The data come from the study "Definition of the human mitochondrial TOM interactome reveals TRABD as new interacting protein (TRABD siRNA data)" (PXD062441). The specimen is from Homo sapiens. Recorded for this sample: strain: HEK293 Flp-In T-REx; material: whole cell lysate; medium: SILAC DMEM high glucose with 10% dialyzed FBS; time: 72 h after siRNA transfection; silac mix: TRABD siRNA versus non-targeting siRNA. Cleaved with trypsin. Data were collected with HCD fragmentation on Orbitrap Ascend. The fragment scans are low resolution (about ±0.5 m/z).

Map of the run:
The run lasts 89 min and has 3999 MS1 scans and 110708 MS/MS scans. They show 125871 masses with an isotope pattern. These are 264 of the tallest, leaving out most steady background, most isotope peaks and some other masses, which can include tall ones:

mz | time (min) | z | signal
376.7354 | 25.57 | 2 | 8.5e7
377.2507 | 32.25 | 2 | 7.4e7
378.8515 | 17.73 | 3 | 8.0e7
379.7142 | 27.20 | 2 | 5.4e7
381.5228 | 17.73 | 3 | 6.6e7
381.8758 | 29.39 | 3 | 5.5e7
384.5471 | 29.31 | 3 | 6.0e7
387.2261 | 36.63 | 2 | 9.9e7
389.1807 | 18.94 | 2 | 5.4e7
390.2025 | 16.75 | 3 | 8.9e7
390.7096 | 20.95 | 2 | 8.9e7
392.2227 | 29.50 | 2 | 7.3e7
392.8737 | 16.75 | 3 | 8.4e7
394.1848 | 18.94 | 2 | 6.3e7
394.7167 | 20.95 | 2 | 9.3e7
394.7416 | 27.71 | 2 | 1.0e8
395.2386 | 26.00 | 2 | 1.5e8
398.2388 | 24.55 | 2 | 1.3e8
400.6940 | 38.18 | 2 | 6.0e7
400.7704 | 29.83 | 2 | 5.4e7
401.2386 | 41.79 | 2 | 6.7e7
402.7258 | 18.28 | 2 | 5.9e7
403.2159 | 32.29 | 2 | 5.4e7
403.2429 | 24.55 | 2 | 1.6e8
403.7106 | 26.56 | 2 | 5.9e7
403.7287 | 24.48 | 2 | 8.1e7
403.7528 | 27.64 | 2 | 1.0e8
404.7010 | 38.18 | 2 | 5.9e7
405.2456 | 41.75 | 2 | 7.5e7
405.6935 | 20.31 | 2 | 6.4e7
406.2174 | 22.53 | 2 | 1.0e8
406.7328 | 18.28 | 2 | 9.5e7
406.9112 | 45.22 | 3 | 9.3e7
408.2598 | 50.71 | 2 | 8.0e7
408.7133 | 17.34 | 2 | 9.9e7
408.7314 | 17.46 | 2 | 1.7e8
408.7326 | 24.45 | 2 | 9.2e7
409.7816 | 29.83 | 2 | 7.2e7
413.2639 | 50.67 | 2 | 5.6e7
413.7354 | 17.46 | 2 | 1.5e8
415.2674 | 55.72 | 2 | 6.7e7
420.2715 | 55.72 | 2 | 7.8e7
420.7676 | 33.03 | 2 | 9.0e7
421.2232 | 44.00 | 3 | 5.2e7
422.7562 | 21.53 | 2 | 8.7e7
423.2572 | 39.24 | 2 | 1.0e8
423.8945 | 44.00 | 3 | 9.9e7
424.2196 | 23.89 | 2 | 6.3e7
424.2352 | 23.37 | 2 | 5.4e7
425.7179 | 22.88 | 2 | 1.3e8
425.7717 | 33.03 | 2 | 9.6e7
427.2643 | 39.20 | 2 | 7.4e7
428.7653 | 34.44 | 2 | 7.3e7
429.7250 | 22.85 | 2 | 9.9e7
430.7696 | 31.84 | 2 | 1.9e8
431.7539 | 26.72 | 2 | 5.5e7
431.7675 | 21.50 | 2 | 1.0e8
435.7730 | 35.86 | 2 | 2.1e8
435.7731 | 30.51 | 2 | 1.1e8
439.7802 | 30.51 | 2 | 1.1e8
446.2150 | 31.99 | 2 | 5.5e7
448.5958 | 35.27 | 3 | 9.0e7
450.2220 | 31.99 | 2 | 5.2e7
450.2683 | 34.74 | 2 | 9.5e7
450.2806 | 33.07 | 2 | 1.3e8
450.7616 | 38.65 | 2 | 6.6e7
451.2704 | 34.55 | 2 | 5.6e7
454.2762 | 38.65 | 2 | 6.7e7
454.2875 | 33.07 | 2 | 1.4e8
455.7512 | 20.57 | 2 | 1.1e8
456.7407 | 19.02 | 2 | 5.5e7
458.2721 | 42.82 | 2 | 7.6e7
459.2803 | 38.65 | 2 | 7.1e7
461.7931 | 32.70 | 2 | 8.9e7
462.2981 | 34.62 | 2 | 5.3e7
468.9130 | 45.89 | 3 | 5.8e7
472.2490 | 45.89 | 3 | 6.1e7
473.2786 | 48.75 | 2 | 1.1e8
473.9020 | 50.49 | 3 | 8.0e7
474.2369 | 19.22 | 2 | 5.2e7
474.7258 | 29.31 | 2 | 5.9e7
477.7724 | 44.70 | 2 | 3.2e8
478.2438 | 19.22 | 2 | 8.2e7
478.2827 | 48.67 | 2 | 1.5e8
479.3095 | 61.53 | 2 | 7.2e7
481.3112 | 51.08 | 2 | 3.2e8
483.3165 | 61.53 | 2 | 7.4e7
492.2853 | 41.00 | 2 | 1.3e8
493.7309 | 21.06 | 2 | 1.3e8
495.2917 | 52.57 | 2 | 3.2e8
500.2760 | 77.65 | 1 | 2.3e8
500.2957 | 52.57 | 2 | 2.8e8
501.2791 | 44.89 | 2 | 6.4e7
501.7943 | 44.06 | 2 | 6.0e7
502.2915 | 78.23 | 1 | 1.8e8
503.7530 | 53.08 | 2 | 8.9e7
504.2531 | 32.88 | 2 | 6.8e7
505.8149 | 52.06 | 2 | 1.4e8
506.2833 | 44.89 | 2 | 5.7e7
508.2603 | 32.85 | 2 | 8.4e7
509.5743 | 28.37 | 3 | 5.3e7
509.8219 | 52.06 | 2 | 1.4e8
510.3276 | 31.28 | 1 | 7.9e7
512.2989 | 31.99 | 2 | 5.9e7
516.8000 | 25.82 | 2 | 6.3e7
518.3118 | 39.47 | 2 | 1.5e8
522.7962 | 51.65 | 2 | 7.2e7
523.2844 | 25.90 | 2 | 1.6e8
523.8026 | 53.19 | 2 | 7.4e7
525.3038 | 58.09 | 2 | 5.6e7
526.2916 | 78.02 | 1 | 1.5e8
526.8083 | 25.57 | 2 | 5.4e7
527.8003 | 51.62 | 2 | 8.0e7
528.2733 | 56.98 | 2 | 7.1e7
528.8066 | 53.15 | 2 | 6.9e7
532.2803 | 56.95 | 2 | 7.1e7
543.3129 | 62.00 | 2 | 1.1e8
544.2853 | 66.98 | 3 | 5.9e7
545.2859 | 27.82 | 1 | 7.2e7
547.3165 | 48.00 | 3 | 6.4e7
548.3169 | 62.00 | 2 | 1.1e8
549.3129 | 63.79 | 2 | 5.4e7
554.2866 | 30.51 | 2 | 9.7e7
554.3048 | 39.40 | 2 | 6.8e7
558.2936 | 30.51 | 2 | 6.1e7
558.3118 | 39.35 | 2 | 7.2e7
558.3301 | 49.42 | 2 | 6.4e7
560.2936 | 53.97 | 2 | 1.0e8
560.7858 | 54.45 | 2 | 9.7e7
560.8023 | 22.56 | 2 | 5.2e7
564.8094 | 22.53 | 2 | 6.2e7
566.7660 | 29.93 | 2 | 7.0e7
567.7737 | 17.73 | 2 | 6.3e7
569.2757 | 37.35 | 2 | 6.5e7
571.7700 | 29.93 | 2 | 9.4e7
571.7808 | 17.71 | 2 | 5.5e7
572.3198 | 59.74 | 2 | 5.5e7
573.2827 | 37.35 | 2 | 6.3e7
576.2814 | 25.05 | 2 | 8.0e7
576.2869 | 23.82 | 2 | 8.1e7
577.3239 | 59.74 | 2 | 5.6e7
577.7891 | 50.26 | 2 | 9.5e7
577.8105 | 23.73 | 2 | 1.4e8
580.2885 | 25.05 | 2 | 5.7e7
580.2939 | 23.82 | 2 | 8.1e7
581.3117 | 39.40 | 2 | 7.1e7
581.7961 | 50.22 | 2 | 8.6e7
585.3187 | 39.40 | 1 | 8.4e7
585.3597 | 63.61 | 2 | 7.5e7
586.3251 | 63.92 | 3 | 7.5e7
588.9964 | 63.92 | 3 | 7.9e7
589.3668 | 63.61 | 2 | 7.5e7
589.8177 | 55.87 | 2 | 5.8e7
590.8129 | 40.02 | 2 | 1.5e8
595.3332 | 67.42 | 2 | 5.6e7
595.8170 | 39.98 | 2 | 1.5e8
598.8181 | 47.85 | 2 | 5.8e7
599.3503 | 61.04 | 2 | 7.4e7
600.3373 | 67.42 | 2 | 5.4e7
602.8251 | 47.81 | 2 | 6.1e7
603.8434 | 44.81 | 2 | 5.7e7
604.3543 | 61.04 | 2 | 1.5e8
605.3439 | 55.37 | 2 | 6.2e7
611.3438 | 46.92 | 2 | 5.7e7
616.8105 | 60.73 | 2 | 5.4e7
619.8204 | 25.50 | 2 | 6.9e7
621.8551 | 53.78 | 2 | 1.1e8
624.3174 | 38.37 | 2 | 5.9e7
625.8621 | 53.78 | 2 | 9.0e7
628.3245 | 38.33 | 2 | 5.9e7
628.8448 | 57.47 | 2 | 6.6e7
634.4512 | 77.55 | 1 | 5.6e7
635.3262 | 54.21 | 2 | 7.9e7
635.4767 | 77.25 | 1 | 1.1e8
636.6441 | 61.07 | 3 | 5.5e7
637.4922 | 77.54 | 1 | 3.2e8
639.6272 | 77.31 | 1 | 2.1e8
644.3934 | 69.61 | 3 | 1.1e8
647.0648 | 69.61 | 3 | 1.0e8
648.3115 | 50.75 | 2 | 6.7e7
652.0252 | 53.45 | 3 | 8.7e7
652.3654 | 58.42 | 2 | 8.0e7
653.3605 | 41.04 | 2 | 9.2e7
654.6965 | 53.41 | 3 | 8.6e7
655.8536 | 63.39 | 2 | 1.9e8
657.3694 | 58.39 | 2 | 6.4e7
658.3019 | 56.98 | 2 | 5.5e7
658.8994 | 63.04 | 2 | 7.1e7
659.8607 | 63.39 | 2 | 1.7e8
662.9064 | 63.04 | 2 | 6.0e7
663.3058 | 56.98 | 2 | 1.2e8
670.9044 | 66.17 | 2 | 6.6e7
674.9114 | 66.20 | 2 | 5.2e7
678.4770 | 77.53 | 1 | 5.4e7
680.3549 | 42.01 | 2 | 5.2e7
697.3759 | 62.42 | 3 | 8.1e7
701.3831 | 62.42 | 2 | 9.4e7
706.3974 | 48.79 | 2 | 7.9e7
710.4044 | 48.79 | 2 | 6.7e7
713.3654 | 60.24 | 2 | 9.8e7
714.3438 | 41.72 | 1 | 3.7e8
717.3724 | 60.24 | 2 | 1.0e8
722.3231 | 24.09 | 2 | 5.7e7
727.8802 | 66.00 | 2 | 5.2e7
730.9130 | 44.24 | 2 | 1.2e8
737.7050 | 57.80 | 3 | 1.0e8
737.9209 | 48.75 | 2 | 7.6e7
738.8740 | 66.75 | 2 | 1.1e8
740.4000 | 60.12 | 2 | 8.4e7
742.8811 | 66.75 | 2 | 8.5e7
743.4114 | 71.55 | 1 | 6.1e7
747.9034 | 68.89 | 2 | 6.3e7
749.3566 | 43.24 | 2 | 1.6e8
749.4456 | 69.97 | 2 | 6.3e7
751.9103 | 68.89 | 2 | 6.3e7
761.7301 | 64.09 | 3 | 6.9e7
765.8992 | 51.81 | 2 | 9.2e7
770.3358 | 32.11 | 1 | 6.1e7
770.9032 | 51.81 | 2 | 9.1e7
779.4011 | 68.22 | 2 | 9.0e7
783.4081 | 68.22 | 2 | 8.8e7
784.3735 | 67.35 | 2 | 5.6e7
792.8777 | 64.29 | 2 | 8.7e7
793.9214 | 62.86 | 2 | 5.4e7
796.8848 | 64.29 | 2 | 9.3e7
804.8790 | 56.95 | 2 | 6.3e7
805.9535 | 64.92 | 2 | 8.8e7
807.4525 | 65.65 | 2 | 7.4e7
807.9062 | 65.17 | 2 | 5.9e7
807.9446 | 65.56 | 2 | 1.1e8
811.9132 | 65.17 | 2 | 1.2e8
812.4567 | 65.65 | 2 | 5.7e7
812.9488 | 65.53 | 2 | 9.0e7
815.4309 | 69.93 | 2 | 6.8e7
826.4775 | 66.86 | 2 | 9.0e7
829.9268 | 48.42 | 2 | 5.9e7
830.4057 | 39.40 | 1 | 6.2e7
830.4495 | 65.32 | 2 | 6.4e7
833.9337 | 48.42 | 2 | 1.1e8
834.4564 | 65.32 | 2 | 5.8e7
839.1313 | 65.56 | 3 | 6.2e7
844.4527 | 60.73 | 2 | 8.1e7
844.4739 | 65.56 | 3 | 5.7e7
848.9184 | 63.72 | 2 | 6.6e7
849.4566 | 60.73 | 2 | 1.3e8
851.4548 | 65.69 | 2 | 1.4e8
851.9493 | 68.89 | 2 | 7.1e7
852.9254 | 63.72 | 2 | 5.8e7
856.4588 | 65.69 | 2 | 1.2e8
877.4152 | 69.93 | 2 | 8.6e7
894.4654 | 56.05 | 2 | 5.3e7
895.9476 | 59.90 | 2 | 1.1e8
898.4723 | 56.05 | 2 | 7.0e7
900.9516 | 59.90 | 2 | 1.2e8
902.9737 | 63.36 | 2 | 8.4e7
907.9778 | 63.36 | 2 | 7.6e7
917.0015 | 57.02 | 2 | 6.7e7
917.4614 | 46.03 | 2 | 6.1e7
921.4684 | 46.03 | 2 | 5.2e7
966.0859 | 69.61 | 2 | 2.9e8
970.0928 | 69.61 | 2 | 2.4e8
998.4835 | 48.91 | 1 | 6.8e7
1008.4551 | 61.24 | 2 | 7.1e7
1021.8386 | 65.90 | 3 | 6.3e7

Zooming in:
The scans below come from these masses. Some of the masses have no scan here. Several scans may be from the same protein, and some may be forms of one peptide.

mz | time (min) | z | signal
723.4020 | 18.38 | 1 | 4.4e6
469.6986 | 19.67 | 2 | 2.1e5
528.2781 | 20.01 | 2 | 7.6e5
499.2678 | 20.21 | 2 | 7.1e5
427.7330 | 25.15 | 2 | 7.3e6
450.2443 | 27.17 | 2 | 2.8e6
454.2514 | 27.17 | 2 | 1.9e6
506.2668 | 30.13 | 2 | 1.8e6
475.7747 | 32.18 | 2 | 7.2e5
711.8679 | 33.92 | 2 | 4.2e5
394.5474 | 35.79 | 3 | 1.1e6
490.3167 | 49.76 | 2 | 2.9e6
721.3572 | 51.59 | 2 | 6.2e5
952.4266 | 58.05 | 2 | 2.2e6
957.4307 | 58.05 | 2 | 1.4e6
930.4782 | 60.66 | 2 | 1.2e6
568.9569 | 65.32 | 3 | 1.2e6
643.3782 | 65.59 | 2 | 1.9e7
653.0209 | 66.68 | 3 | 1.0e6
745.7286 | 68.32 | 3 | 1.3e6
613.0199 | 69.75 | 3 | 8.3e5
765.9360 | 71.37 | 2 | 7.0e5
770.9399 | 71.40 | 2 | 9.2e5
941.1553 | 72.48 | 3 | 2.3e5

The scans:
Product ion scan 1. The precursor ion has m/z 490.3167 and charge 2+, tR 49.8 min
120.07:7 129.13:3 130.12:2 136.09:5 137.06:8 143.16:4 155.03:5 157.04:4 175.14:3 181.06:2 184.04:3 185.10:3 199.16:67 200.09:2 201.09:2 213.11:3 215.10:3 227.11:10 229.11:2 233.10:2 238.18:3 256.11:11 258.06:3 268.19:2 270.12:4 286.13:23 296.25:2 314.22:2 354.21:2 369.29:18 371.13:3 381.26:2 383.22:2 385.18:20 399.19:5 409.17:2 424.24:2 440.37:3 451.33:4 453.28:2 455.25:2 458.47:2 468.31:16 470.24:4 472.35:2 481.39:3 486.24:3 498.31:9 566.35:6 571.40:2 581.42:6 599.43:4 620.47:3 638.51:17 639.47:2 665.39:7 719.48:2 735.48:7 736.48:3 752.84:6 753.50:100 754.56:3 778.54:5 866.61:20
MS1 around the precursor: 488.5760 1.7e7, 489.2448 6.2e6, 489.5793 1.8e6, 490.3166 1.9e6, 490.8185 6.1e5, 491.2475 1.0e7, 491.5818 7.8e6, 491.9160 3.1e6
Possible identities:
1) LIDGIVLTK(+8.01) (firm)
From: Signal recognition particle receptor subunit alpha (SRPRA, P08240)
What each peak is:
m/z 137.06: y_1-H2O
m/z 155.03: y_1
m/z 199.16: a_2
m/z 227.11: b_2
m/z 238.18: y_2-H2O
m/z 256.11: y_2
m/z 314.22: a_3
m/z 369.29: y_3
m/z 381.26: b_4-H2O
m/z 399.19: b_4
m/z 451.33: y_4-NH3
m/z 468.31: y_4
m/z 581.42: y_5
m/z 620.47: y_6-H2O
m/z 638.51: y_6
m/z 639.47: y_6 13C
m/z 735.48: y_7-H2O
m/z 753.50: y_7
m/z 754.56: y_7 13C
m/z 866.61: y_8

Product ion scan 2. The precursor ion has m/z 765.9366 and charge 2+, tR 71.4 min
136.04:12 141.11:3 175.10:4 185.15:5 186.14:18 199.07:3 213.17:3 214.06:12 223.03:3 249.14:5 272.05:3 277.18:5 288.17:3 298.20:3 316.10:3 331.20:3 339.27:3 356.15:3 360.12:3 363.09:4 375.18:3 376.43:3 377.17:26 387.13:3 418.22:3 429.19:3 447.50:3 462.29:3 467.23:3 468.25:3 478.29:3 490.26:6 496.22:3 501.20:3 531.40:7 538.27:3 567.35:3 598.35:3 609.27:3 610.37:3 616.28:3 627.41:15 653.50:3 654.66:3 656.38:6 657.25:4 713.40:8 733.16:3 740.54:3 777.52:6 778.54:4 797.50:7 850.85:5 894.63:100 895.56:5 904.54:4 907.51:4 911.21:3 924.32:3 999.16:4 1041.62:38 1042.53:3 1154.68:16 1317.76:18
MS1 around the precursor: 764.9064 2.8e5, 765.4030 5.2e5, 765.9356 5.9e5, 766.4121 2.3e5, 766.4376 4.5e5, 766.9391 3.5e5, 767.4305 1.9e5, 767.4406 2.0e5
Possible identities:
1) NVYLFPGIPELLR (firm)
From: FAD synthase (FLAD1, Q8NFF5)
What each peak is:
m/z 136.04: imm Y
m/z 175.10: y_1
m/z 186.14: a_2
m/z 214.06: b_2
m/z 288.17: y_2
m/z 360.12: b_3-NH3
m/z 377.17: b_3
m/z 462.29: a_4
m/z 490.26: b_4
m/z 627.41: y_5
m/z 740.54: y_6
m/z 797.50: y_7
m/z 894.63: y_8
m/z 895.56: y_8 13C
m/z 904.54: b_8
m/z 1041.62: y_9
m/z 1042.53: y_9 13C
m/z 1154.68: y_10
m/z 1317.76: y_11

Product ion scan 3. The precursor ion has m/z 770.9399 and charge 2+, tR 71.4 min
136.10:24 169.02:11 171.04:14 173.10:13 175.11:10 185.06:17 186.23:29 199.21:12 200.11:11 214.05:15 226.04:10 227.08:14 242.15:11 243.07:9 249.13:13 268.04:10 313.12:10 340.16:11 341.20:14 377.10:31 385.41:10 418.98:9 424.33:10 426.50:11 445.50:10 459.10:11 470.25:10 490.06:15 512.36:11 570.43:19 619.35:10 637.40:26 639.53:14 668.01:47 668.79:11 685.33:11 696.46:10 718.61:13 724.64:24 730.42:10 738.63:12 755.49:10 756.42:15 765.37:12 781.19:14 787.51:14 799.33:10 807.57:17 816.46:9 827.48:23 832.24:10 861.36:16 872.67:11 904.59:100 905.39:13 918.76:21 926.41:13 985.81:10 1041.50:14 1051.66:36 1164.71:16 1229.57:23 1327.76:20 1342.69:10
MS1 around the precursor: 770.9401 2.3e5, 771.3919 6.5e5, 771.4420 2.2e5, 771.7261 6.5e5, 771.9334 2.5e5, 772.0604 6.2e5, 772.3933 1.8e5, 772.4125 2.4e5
Relative to scan 2, this peptide measures about 10.01 Da heavier. Shared peaks include that scan's b_2, b_3 and b_4. Moved by the same mass: scan 2's y_1 to 185.06, y_7 to 807.57, y_8 to 904.59, y_9 to 1051.66, y_10 to 1164.71.
Possible identities:
1) NVYLFPGIPELLR(+10.01) (firm)
From: FAD synthase (FLAD1, Q8NFF5)
What each peak is:
m/z 136.10: imm Y
m/z 185.06: y_1
m/z 186.23: a_2
m/z 214.05: b_2
m/z 377.10: b_3
m/z 490.06: b_4
m/z 619.35: b_5-H2O or y_5-H2O
m/z 637.40: y_5 or b_5
m/z 807.57: y_7
m/z 904.59: y_8
m/z 905.39: y_8 13C
m/z 1051.66: y_9
m/z 1164.71: y_10
m/z 1327.76: y_11

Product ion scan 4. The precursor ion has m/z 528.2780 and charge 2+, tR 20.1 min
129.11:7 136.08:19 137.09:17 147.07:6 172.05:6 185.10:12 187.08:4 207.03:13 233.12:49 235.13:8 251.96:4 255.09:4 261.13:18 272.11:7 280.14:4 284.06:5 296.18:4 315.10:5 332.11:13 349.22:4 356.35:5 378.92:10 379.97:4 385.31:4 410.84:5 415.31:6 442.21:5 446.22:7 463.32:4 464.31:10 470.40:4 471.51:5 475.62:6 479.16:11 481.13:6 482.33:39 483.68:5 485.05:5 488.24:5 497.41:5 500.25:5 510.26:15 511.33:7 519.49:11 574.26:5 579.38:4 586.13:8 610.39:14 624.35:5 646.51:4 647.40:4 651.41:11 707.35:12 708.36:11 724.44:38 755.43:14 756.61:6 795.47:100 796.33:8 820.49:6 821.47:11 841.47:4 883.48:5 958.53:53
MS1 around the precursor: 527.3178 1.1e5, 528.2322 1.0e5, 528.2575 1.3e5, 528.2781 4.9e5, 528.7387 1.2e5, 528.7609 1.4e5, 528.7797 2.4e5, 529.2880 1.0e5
Possible identities:
1) PYANQPTVR(+10.01) (firm)
From: DNA-directed RNA polymerase II subunit RPB3 (POLR2C, P19387)
What each peak is:
m/z 136.08: imm Y
m/z 185.10: y_1
m/z 233.12: a_2
m/z 261.13: b_2
m/z 332.11: b_3
m/z 385.31: y_3
m/z 446.22: b_4
m/z 464.31: y_4-H2O
m/z 482.33: y_4
m/z 519.49: precursor-H2O²⁺
m/z 574.26: b_5
m/z 610.39: y_5
m/z 707.35: y_6-NH3
m/z 724.44: y_6
m/z 755.43: b_7-NH3
m/z 756.61: b_7-NH3 13C
m/z 795.47: y_7
m/z 796.33: y_7 13C
m/z 958.53: y_8

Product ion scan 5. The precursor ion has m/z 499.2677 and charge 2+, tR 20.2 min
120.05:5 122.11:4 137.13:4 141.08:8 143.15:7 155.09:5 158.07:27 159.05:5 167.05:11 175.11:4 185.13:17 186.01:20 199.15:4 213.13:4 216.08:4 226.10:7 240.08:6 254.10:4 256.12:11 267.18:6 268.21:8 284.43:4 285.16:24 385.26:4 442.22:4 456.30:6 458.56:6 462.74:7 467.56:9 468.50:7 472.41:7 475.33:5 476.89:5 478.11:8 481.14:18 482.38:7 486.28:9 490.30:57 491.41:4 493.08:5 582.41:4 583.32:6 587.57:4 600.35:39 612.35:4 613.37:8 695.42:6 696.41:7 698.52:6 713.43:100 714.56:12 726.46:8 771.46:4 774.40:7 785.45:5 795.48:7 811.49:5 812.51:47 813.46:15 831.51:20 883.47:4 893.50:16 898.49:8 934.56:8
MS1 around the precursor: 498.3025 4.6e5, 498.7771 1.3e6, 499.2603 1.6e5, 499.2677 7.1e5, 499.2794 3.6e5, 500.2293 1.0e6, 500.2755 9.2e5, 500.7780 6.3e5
Possible identities:
1) NAVLNTEAR(+10.01) (firm)
From: BOS complex subunit NCLN (NCLN, Q969V3)
What each peak is:
m/z 158.07: a_2
m/z 167.05: y_1-H2O
m/z 185.13: y_1
m/z 186.01: b_2
m/z 256.12: y_2
m/z 267.18: b_3-H2O
m/z 268.21: b_3-NH3
m/z 285.16: b_3
m/z 385.26: y_3
m/z 486.28: y_4
m/z 490.30: precursor-H2O²⁺
m/z 582.41: y_5-H2O
m/z 583.32: y_5-NH3
m/z 600.35: y_5
m/z 613.37: b_6
m/z 695.42: y_6-H2O
m/z 696.41: y_6-NH3
m/z 713.43: y_6
m/z 714.56: y_6 13C
m/z 785.45: a_8
m/z 812.51: y_7
m/z 813.46: b_8
m/z 883.47: y_8

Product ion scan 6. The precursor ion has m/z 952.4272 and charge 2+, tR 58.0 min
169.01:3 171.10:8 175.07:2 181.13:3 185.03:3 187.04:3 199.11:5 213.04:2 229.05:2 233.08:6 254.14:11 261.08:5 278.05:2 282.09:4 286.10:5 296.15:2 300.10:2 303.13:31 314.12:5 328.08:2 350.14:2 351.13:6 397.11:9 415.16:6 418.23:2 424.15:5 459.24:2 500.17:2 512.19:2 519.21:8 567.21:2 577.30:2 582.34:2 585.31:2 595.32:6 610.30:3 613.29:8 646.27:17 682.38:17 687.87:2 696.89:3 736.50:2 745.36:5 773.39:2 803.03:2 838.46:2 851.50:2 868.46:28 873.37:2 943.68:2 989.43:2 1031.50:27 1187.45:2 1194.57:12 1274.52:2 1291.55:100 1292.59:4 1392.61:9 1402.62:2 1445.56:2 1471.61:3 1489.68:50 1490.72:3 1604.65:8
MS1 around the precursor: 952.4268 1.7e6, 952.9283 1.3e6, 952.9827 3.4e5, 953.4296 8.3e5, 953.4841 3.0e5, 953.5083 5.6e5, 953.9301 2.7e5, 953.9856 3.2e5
Possible identities:
1) EGIDPTPYYWYTDQR (firm)
From: Asparagine--tRNA ligase, cytoplasmic (NARS1, O43776)
What each peak is:
m/z 169.01: b_2-H2O
m/z 175.07: y_1
m/z 187.04: b_2
m/z 282.09: b_3-H2O
m/z 286.10: y_2-NH3
m/z 300.10: b_3
m/z 303.13: y_2
m/z 397.11: b_4-H2O
m/z 415.16: b_4
m/z 418.23: y_3
m/z 512.19: b_5
m/z 519.21: y_4
m/z 595.32: b_6-H2O
m/z 613.29: b_6
m/z 646.27: y_9²⁺
m/z 682.38: y_5
m/z 687.87: y_10-H2O²⁺
m/z 696.89: y_10²⁺
m/z 736.50: y_11-H2O²⁺
m/z 745.36: y_11²⁺
m/z 868.46: y_6
m/z 873.37: b_8
m/z 1031.50: y_7
m/z 1194.57: y_8
m/z 1274.52: y_9-NH3
m/z 1291.55: y_9
m/z 1292.59: y_9 13C
m/z 1392.61: y_10
m/z 1471.61: y_11-H2O
m/z 1489.68: y_11
m/z 1490.72: y_11 13C
m/z 1604.65: y_12

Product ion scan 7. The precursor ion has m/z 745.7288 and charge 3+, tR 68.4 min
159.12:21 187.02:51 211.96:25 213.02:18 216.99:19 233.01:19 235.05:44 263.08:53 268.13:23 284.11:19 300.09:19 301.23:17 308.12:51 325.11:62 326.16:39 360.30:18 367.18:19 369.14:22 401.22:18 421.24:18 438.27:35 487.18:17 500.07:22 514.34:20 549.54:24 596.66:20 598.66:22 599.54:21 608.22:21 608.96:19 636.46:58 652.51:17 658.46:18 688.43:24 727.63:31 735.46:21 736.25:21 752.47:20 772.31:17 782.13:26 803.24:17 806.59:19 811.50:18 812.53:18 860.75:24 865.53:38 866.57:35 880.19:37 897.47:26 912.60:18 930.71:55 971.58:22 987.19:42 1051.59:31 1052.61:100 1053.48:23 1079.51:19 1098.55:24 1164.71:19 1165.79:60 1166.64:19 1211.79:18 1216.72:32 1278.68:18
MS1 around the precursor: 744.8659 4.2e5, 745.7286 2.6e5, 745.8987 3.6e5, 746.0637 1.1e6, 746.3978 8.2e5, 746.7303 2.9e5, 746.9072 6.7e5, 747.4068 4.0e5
Possible identities:
1) MMITSQDVLHSWAVPTLGLK(+8.01) (firm)
From: Cytochrome c oxidase subunit 2 (MT-CO2, P00403)
What each peak is:
m/z 159.12: imm W
m/z 235.05: a_2
m/z 263.08: b_2
m/z 268.13: y_2
m/z 325.11: y_3
m/z 421.24: y_4-NH3
m/z 438.27: y_4
m/z 608.96: y_11²⁺
m/z 636.46: y_6
m/z 658.46: y_18³⁺
m/z 735.46: y_7
m/z 772.31: y_14²⁺
m/z 806.59: y_8
m/z 880.19: y_16²⁺
m/z 930.71: y_17²⁺
m/z 987.19: y_18²⁺
m/z 1052.61: y_19²⁺
m/z 1079.51: y_10
m/z 1216.72: y_11

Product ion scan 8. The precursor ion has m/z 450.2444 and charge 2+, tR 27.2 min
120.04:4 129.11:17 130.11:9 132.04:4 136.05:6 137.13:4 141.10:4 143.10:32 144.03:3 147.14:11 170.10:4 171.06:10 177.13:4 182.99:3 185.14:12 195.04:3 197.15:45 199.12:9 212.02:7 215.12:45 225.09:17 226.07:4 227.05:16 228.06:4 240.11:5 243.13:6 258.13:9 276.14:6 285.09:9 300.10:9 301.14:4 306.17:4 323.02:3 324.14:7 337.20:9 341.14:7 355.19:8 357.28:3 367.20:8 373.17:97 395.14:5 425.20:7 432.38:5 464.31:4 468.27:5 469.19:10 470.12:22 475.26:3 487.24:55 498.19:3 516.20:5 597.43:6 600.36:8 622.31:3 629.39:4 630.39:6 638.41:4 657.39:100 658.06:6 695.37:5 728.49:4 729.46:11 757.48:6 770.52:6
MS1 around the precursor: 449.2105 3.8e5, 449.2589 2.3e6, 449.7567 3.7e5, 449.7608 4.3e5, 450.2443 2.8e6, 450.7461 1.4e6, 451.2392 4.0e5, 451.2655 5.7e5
Possible identities:
1) ELGLNPEK (firm)
From: Acetyl-CoA acetyltransferase, cytosolic (ACAT2, Q9BWD1)
What each peak is:
m/z 129.11: y_1-H2O
m/z 147.14: y_1
m/z 215.12: a_2
m/z 225.09: b_2-H2O
m/z 243.13: b_2
m/z 258.13: y_2-H2O
m/z 276.14: y_2
m/z 300.10: b_3
m/z 355.19: y_3-H2O
m/z 373.17: y_3
m/z 395.14: b_4-H2O
m/z 469.19: y_4-H2O
m/z 487.24: y_4
m/z 600.36: y_5
m/z 657.39: y_6
m/z 770.52: y_7

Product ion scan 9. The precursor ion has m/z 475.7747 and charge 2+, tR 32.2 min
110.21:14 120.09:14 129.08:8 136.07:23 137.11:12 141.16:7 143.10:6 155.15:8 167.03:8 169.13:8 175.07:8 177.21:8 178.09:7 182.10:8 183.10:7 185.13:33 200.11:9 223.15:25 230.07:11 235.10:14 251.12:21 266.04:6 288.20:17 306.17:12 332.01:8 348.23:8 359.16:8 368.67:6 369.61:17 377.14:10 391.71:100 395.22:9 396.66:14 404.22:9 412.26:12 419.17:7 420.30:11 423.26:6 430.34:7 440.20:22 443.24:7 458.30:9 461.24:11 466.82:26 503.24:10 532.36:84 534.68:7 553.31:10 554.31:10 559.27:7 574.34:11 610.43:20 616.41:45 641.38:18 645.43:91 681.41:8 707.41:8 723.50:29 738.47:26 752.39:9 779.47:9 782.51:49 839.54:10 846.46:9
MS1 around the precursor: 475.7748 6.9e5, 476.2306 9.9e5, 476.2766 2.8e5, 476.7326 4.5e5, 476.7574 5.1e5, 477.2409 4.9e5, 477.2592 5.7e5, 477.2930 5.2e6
Possible identities:
1) APHLAYLR(+10.01) (firm)
From: Acetyl-CoA acetyltransferase, cytosolic (ACAT2, Q9BWD1)
What each peak is:
m/z 110.21: imm H
m/z 136.07: imm Y
m/z 141.16: a_2
m/z 169.13: b_2
m/z 185.13: y_1
m/z 288.20: b_3-H2O
m/z 306.17: b_3
m/z 391.71: y_6²⁺
m/z 419.17: b_4
m/z 443.24: y_3-H2O
m/z 461.24: y_3
m/z 466.82: precursor-H2O²⁺
m/z 532.36: y_4
m/z 645.43: y_5
m/z 738.47: a_7
m/z 782.51: y_6

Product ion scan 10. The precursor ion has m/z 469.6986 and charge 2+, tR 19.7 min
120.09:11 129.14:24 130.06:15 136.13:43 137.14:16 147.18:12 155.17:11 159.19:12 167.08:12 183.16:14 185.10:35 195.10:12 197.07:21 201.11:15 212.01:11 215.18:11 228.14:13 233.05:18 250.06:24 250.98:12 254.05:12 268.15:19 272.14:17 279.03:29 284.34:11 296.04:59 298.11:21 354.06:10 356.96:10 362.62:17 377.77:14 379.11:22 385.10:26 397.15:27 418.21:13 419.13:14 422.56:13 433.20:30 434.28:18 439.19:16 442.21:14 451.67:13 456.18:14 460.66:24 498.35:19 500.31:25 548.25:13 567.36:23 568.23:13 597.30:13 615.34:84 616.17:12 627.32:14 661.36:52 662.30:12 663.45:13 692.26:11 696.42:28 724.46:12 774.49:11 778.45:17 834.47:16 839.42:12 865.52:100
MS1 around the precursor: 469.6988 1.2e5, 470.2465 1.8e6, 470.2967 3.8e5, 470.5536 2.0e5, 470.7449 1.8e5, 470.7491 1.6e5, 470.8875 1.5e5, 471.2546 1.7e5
Possible identities:
1) C(+57.02)YDDLSR(+10.01) (firm)
From: Nucleolar protein 6 (NOL6, Q9H6R4)
What each peak is:
m/z 136.13: imm Y
m/z 167.08: y_1-H2O
m/z 185.10: y_1
m/z 272.14: y_2
m/z 296.04: a_2
m/z 385.10: y_3
m/z 439.19: b_3
m/z 460.66: precursor-H2O²⁺
m/z 500.31: y_4
m/z 615.34: y_5
m/z 616.17: y_5 13C
m/z 778.45: y_6

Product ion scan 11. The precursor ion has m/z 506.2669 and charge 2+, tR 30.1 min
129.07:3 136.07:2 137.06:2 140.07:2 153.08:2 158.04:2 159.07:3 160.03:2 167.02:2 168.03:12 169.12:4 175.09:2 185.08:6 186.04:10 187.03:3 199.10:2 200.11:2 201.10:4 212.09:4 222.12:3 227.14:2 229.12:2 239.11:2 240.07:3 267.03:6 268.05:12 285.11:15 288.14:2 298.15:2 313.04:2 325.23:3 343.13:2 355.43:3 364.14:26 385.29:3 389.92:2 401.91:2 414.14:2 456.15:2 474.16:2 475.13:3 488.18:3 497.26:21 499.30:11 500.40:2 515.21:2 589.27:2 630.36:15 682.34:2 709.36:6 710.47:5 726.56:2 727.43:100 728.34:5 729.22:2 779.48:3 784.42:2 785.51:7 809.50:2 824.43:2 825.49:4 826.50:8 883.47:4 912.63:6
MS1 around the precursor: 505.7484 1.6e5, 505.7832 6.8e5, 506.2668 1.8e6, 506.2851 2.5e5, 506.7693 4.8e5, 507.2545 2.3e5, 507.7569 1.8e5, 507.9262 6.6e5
Possible identities:
1) QGVPMNSLR(+10.01) (firm)
From: Small ubiquitin-related modifier 1 (SUMO1, P63165)
What each peak is:
m/z 168.03: b_2-H2O or y_1-NH3
m/z 185.08: y_1
m/z 186.04: b_2
m/z 268.05: b_3-NH3
m/z 285.11: b_3
m/z 364.14: b_4-H2O or y_6²⁺
m/z 385.29: y_3
m/z 497.26: precursor-H2O²⁺
m/z 499.30: y_4
m/z 500.40: y_4 13C
m/z 630.36: y_5
m/z 709.36: y_6-H2O
m/z 727.43: y_6
m/z 728.34: y_6 13C
m/z 826.50: y_7
m/z 883.47: y_8

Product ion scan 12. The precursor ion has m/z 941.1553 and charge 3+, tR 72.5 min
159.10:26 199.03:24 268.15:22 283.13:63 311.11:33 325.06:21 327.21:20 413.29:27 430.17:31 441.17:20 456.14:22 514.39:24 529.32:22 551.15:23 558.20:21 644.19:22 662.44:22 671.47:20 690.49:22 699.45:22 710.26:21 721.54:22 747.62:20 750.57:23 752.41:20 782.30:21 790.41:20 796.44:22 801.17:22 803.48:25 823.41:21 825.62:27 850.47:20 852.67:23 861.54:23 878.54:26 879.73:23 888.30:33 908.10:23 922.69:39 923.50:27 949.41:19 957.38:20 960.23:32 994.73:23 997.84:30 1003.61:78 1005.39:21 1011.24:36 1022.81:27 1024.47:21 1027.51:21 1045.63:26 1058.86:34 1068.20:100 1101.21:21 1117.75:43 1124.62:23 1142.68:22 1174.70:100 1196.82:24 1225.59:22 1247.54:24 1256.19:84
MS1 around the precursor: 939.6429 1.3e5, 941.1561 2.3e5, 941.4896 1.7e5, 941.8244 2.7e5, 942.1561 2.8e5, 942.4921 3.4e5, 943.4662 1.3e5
Possible identities:
1) FYYNVESC(+57.02)GSLR(+10.01)PETIVLSALSGLK(+8.01) (good)
From: DNA-directed RNA polymerase II subunit RPB3 (POLR2C, P19387)
What each peak is:
m/z 268.15: y_2
m/z 283.13: a_2
m/z 311.11: b_2
m/z 325.06: y_3
m/z 456.14: b_3-H2O
m/z 796.44: y_8
m/z 878.54: y_9-NH3
m/z 960.23: y_18²⁺
m/z 994.73: y_19-H2O²⁺
m/z 1003.61: y_19²⁺
m/z 1068.20: y_20²⁺
m/z 1117.75: y_21²⁺
m/z 1174.70: y_22²⁺
m/z 1196.82: b_21-H2O²⁺
m/z 1256.19: y_23²⁺

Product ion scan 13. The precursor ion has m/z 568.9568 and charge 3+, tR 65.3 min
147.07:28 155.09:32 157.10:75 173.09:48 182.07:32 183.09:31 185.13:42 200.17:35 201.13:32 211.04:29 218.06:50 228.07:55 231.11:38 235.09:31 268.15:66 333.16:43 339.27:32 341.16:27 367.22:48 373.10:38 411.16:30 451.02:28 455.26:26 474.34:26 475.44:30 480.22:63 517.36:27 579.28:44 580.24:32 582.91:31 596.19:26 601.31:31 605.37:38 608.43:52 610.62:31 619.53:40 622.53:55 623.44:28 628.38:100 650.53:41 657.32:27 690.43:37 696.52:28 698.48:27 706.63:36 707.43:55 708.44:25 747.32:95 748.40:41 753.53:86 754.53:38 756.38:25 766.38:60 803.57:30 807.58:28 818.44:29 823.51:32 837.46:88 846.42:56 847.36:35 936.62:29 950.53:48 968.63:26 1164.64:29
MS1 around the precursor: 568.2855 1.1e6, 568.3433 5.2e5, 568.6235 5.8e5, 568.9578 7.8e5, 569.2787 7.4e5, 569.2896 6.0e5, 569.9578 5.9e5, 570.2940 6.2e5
Possible identities:
1) INLAEDVLAWEHER(+10.01) (firm)
From: BOS complex subunit NCLN (NCLN, Q969V3)
What each peak is:
m/z 185.13: y_1
m/z 200.17: a_2
m/z 211.04: b_2-NH3
m/z 228.07: b_2
m/z 341.16: b_3
m/z 582.91: y_9²⁺
m/z 696.52: b_12²⁺
m/z 766.38: y_5
m/z 837.46: y_6
m/z 950.53: y_7
m/z 1164.64: y_9

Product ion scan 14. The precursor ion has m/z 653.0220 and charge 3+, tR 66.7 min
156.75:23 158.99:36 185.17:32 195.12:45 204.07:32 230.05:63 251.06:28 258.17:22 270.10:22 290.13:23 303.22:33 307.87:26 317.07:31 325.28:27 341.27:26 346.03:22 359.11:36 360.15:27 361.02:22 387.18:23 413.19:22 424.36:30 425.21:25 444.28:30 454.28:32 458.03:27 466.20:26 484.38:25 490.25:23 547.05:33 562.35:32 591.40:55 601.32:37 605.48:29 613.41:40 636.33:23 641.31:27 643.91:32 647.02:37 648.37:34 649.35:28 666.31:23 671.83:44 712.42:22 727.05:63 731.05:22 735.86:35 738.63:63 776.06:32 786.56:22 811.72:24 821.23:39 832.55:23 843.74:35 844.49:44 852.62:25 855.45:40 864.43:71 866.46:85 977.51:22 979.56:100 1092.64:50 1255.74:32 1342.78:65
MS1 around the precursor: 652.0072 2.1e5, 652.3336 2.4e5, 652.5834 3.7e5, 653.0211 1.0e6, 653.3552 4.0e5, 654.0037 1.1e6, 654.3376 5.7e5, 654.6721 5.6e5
Possible identities:
1) TQSGLQSYLLQFHGLVR(+10.01) (firm)
From: Endothelial protein C receptor (PROCR, Q9UNN8)
What each peak is:
m/z 185.17: y_1
m/z 230.05: b_2
m/z 317.07: b_3
m/z 424.36: b_8-H2O²⁺
m/z 454.28: y_4
m/z 547.05: y_9²⁺
m/z 591.40: y_5
m/z 601.32: b_11-H2O²⁺
m/z 647.02: precursor-H2O³⁺
m/z 671.83: y_11²⁺
m/z 735.86: y_12²⁺
m/z 821.23: y_14²⁺
m/z 864.43: y_15²⁺
m/z 866.46: y_7
m/z 979.56: y_8
m/z 1092.64: y_9
m/z 1255.74: y_10
m/z 1342.78: y_11

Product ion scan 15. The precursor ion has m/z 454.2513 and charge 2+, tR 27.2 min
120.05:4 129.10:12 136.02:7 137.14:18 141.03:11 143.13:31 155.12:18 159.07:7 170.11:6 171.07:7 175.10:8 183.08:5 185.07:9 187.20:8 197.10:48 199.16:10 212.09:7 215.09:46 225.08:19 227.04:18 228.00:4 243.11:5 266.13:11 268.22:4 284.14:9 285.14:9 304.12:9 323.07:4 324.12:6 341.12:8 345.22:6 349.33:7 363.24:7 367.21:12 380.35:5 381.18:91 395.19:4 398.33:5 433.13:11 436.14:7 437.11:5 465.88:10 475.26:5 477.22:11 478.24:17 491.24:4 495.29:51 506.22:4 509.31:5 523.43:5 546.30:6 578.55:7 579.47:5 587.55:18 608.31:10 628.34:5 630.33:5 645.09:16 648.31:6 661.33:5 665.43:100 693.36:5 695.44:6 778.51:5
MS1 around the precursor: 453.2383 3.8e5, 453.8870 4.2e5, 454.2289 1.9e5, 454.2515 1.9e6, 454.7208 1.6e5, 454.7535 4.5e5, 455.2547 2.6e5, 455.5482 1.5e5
Against scan 8, this peptide measures about 8.01 Da heavier. The peaks in common include scan 8's b_2. Moved by the same mass: that scan's y_1 to 155.12, y_2 to 284.14, y_3 to 381.18, y_4 to 495.29, y_5 to 608.31.
Possible identities:
1) ELGLNPEK(+8.01) (firm)
From: Acetyl-CoA acetyltransferase, cytosolic (ACAT2, Q9BWD1)
What each peak is:
m/z 137.14: y_1-H2O
m/z 155.12: y_1
m/z 215.09: a_2
m/z 225.08: b_2-H2O
m/z 243.11: b_2
m/z 266.13: y_2-H2O
m/z 284.14: y_2
m/z 363.24: y_3-H2O
m/z 381.18: y_3
m/z 395.19: b_4-H2O
m/z 477.22: y_4-H2O
m/z 478.24: y_4-NH3
m/z 495.29: y_4
m/z 509.31: b_5-H2O
m/z 608.31: y_5
m/z 648.31: y_6-NH3
m/z 665.43: y_6
m/z 778.51: y_7

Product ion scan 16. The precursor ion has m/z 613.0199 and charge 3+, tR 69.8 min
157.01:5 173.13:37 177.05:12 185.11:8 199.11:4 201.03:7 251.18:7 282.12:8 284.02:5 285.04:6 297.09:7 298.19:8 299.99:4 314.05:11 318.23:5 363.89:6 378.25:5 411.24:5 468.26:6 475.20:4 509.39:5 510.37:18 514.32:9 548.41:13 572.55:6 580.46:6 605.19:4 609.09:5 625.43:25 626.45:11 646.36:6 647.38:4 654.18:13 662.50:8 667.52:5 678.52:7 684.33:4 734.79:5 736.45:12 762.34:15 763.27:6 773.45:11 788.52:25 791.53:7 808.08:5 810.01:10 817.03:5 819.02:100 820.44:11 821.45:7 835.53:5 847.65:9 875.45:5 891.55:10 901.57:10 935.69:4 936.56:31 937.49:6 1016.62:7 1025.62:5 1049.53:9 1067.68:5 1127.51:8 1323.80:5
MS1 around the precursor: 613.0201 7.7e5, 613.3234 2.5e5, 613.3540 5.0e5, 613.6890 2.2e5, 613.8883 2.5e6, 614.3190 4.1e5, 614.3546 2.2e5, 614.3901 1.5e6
Possible identities:
1) TVFR(+10.01)PPLDIYDVLIR(+10.01) (firm)
From: Nucleolar protein 6 (NOL6, Q9H6R4)
What each peak is:
m/z 173.13: a_2
m/z 185.11: y_1
m/z 201.03: b_2
m/z 298.19: y_2
m/z 510.37: y_4
m/z 514.32: b_4
m/z 625.43: y_5
m/z 626.45: y_5 13C
m/z 662.50: y_11²⁺
m/z 736.45: y_12-H2O²⁺
m/z 788.52: y_6
m/z 810.01: y_13-H2O²⁺
m/z 819.02: y_13²⁺
m/z 901.57: y_7
m/z 936.56: b_8
m/z 937.49: b_8 13C
m/z 1016.62: y_8
m/z 1049.53: b_9
m/z 1323.80: y_11

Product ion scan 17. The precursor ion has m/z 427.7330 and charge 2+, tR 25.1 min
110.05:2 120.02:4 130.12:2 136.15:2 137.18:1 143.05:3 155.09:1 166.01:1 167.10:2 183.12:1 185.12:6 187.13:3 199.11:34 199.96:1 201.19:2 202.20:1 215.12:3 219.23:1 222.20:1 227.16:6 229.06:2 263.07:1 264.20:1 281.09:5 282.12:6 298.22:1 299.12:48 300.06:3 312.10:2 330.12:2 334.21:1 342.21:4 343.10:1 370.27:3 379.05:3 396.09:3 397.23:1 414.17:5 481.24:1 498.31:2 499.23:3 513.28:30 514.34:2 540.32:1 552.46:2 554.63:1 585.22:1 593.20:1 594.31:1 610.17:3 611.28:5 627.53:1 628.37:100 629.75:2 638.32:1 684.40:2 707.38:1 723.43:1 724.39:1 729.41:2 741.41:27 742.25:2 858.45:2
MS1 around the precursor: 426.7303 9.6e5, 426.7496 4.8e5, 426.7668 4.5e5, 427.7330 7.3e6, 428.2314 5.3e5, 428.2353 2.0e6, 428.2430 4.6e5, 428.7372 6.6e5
Possible identities:
1) LLDVDNR(+10.01) (firm)
From: Cytochrome c oxidase subunit 2 (MT-CO2, P00403)
What each peak is:
m/z 167.10: y_1-H2O
m/z 185.12: y_1
m/z 199.11: a_2
m/z 227.16: b_2
m/z 281.09: y_2-H2O
m/z 282.12: y_2-NH3
m/z 299.12: y_2
m/z 342.21: b_3
m/z 396.09: y_3-H2O
m/z 414.17: y_3
m/z 513.28: y_4
m/z 514.34: y_4 13C
m/z 611.28: y_5-NH3
m/z 628.37: y_5
m/z 741.41: y_6
m/z 742.25: y_6 13C

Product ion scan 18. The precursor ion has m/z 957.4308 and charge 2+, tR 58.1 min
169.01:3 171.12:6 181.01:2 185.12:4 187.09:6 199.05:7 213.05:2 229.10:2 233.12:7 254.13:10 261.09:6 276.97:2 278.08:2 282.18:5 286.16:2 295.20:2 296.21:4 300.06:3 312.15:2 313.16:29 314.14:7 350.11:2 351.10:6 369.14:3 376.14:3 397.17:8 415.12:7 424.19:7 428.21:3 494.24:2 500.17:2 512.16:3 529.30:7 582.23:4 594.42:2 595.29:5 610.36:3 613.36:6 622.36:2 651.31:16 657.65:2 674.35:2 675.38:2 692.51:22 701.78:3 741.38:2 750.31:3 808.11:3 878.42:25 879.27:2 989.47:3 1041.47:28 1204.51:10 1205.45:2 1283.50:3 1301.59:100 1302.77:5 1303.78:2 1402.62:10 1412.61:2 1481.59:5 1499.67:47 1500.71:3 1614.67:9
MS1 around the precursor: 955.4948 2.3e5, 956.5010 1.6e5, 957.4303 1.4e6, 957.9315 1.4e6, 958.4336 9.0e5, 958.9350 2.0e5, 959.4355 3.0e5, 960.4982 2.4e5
Compared with scan 6, the neutral mass is about 10.01 Da heavier. Recurring here: that scan's b_2, b_3, b_4 and b_6. Moved by the same mass: scan 6's y_1 to 185.12, y_2 to 313.16, y_3 to 428.21, y_4 to 529.30, y_6 to 878.42.
Possible identities:
1) EGIDPTPYYWYTDQR(+10.01) (firm)
From: Asparagine--tRNA ligase, cytoplasmic (NARS1, O43776)
What each peak is:
m/z 169.01: b_2-H2O
m/z 185.12: y_1
m/z 187.09: b_2
m/z 282.18: b_3-H2O
m/z 295.20: y_2-H2O
m/z 296.21: y_2-NH3
m/z 300.06: b_3
m/z 313.16: y_2
m/z 397.17: b_4-H2O
m/z 415.12: b_4
m/z 428.21: y_3
m/z 494.24: b_5-H2O
m/z 529.30: y_4
m/z 595.29: b_6-H2O
m/z 613.36: b_6
m/z 651.31: y_9²⁺
m/z 674.35: y_5-H2O
m/z 701.78: y_10²⁺
m/z 741.38: y_11-H2O²⁺
m/z 750.31: y_11²⁺
m/z 878.42: y_6
m/z 879.27: y_6 13C
m/z 1041.47: y_7
m/z 1204.51: y_8
m/z 1205.45: y_8 13C
m/z 1283.50: y_9-H2O
m/z 1301.59: y_9
m/z 1302.77: y_9 13C
m/z 1402.62: y_10
m/z 1481.59: y_11-H2O
m/z 1499.67: y_11
m/z 1500.71: y_11 13C
m/z 1614.67: y_12

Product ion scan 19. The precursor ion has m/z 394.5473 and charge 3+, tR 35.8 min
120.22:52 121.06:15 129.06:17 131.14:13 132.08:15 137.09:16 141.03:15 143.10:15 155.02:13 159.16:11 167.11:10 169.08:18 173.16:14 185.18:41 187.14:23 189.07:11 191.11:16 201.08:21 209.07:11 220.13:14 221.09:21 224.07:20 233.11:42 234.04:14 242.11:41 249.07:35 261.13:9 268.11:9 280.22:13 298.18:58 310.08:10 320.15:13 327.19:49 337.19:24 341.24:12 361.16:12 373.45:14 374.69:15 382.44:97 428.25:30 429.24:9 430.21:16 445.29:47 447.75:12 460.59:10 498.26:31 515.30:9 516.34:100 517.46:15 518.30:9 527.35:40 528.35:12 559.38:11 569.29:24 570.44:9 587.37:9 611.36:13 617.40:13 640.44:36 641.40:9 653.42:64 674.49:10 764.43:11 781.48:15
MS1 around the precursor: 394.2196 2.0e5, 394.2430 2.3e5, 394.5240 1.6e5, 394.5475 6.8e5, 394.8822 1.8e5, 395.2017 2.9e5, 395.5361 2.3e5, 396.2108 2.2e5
Possible identities:
1) EGTLQHAFLR(+10.01) (firm)
From: BOS complex subunit NCLN (NCLN, Q969V3)
What each peak is:
m/z 120.22: imm F
m/z 159.16: a_2
m/z 167.11: y_1-H2O
m/z 169.08: b_2-H2O
m/z 185.18: y_1
m/z 187.14: b_2
m/z 280.22: y_2-H2O
m/z 298.18: y_2
m/z 327.19: y_5²⁺
m/z 445.29: y_3
m/z 447.75: y_7²⁺
m/z 498.26: y_8²⁺ or y_4-H2O
m/z 516.34: y_4
m/z 517.46: y_4 13C
m/z 653.42: y_5
m/z 781.48: y_6

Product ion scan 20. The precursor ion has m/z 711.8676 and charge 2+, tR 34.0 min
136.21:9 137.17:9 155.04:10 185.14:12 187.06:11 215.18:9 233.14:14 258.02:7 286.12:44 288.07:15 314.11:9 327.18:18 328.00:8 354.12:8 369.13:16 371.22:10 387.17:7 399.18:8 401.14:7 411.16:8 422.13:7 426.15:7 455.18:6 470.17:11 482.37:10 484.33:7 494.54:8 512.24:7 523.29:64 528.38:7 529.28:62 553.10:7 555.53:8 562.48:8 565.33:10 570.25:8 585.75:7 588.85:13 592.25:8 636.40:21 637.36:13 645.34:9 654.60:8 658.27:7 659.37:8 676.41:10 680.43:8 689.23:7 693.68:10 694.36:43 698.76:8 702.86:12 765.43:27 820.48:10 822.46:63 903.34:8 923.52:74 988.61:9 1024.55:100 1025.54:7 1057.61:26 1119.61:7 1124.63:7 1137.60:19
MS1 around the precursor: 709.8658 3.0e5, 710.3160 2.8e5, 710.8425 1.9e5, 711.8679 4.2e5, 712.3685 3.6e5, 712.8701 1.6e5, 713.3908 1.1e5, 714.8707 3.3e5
Possible identities:
1) ADVLTTGAGNPVGDK(+8.01) (firm)
From: Catalase (CAT, P04040)
What each peak is:
m/z 155.04: y_1
m/z 187.06: b_2
m/z 258.02: a_3
m/z 286.12: b_3
m/z 327.18: y_3
m/z 371.22: a_4
m/z 399.18: b_4
m/z 426.15: y_4
m/z 482.37: b_5-H2O
m/z 523.29: y_5
m/z 637.36: y_6
m/z 658.27: b_7
m/z 676.41: y_14²⁺ or y_7-H2O
m/z 694.36: y_7
m/z 702.86: precursor-H2O²⁺
m/z 765.43: y_8
m/z 822.46: y_9
m/z 923.52: y_10
m/z 1024.55: y_11
m/z 1025.54: y_11 13C
m/z 1119.61: y_12-H2O
m/z 1137.60: y_12

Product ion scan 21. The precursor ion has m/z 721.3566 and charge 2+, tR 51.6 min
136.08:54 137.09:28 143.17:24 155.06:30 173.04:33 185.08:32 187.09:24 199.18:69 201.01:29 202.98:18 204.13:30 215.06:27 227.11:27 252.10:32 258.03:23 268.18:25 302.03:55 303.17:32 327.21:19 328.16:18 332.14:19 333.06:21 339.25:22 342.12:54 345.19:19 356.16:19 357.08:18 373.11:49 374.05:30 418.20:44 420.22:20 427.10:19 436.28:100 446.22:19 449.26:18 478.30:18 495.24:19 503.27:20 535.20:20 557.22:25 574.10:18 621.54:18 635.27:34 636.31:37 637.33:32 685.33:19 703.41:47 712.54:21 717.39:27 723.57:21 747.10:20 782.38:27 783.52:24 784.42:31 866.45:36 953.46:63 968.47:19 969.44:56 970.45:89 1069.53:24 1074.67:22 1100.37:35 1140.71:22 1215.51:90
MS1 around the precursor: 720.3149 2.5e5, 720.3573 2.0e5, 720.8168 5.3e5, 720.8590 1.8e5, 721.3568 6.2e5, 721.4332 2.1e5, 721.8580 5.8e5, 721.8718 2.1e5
Possible identities:
1) LLDFSYEQYQK(+8.01) (firm)
From: BOS complex subunit NCLN (NCLN, Q969V3)
What each peak is:
m/z 136.08: imm Y
m/z 155.06: y_1
m/z 199.18: a_2
m/z 227.11: b_2
m/z 342.12: b_3
m/z 446.22: y_3
m/z 557.22: y_4-NH3
m/z 574.10: y_4
m/z 685.33: y_5-H2O
m/z 703.41: y_5
m/z 712.54: precursor-H2O²⁺
m/z 866.45: y_6
m/z 953.46: y_7
m/z 968.47: a_8
m/z 1100.37: y_8
m/z 1215.51: y_9

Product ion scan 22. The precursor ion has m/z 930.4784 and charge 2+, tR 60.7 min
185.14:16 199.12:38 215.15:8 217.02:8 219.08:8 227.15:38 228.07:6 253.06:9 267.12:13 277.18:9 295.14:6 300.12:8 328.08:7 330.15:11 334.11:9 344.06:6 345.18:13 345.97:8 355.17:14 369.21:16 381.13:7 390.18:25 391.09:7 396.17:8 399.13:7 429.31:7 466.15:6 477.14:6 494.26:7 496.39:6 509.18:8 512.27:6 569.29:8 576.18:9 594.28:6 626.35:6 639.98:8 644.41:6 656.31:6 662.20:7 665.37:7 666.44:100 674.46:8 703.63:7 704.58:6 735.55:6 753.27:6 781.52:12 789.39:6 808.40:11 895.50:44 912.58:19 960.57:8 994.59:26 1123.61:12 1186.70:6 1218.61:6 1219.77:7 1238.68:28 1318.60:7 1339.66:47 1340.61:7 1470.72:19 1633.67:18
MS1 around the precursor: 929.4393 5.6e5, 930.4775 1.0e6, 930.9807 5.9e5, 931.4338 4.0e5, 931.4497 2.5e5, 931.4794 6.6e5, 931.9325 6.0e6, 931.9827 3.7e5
Possible identities:
1) ILYMTDEVNDPSLTIK(+8.01) (firm)
From: Cytochrome c oxidase subunit 2 (MT-CO2, P00403)
What each peak is:
m/z 199.12: a_2
m/z 227.15: b_2
m/z 369.21: y_3
m/z 390.18: b_3
m/z 391.09: b_3 13C
m/z 569.29: y_5
m/z 594.28: a_5
m/z 666.44: y_6
m/z 781.52: y_7
m/z 808.40: y_14-H2O²⁺
m/z 895.50: y_8
m/z 994.59: y_9
m/z 1123.61: y_10
m/z 1238.68: y_11
m/z 1339.66: y_12
m/z 1340.61: y_12 13C
m/z 1470.72: y_13
m/z 1633.67: y_14

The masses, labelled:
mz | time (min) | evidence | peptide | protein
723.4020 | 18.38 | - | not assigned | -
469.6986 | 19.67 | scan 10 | C(+57.02)YDDLSR(+10.01) | NOL6
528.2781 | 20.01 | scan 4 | PYANQPTVR(+10.01) | POLR2C
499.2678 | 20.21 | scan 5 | NAVLNTEAR(+10.01) | NCLN
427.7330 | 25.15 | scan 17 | LLDVDNR(+10.01) | MT-CO2
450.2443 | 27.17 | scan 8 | ELGLNPEK | ACAT2
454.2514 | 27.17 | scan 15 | ELGLNPEK(+8.01) | ACAT2
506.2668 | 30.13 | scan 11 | QGVPMNSLR(+10.01) | SUMO1
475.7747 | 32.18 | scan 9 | APHLAYLR(+10.01) | ACAT2
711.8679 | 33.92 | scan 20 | ADVLTTGAGNPVGDK(+8.01) | CAT
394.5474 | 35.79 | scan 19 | EGTLQHAFLR(+10.01) | NCLN
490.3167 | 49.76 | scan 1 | LIDGIVLTK(+8.01) | SRPRA
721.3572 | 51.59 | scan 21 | LLDFSYEQYQK(+8.01) | NCLN
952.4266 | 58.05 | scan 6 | EGIDPTPYYWYTDQR | NARS1
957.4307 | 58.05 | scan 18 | EGIDPTPYYWYTDQR(+10.01) | NARS1
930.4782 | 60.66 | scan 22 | ILYMTDEVNDPSLTIK(+8.01) | MT-CO2
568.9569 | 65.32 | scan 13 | INLAEDVLAWEHER(+10.01) | NCLN
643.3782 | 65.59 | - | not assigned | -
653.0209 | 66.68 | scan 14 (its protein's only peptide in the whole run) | TQSGLQSYLLQFHGLVR(+10.01) | PROCR (rests on one peptide)
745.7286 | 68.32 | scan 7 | MMITSQDVLHSWAVPTLGLK(+8.01) | MT-CO2
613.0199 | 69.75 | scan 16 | TVFR(+10.01)PPLDIYDVLIR(+10.01) | NOL6
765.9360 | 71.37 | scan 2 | NVYLFPGIPELLR | FLAD1
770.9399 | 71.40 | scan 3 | NVYLFPGIPELLR(+10.01) | FLAD1
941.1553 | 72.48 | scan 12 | FYYNVESC(+57.02)GSLR(+10.01)PETIVLSALSGLK(+8.01) | POLR2C

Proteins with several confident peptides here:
- Scans 4 and 12: 2 peptides of DNA-directed RNA polymerase II subunit RPB3 (POLR2C, P19387). These scans cover residues 2-10 and 229-253 of its 275 residues.
- Scans 5, 13, 19 and 21: 4 peptides of BOS complex subunit NCLN (NCLN, Q969V3). These scans cover residues 65-73, 89-99, 330-339 and 361-374 of its 563 residues.
- Scans 7, 17 and 22: 3 peptides of Cytochrome c oxidase subunit 2 (MT-CO2, P00403). These scans cover residues 83-98, 135-141 and 152-171 of its 227 residues.
- Scans 8, 9 and 15: 2 peptides of Acetyl-CoA acetyltransferase, cytosolic (ACAT2, Q9BWD1). These scans cover residues 125-132 and 334-341 of its 397 residues.
- Scans 10 and 16: 2 peptides of Nucleolar protein 6 (NOL6, Q9H6R4). These scans cover residues 665-671 and 999-1013 of its 1146 residues.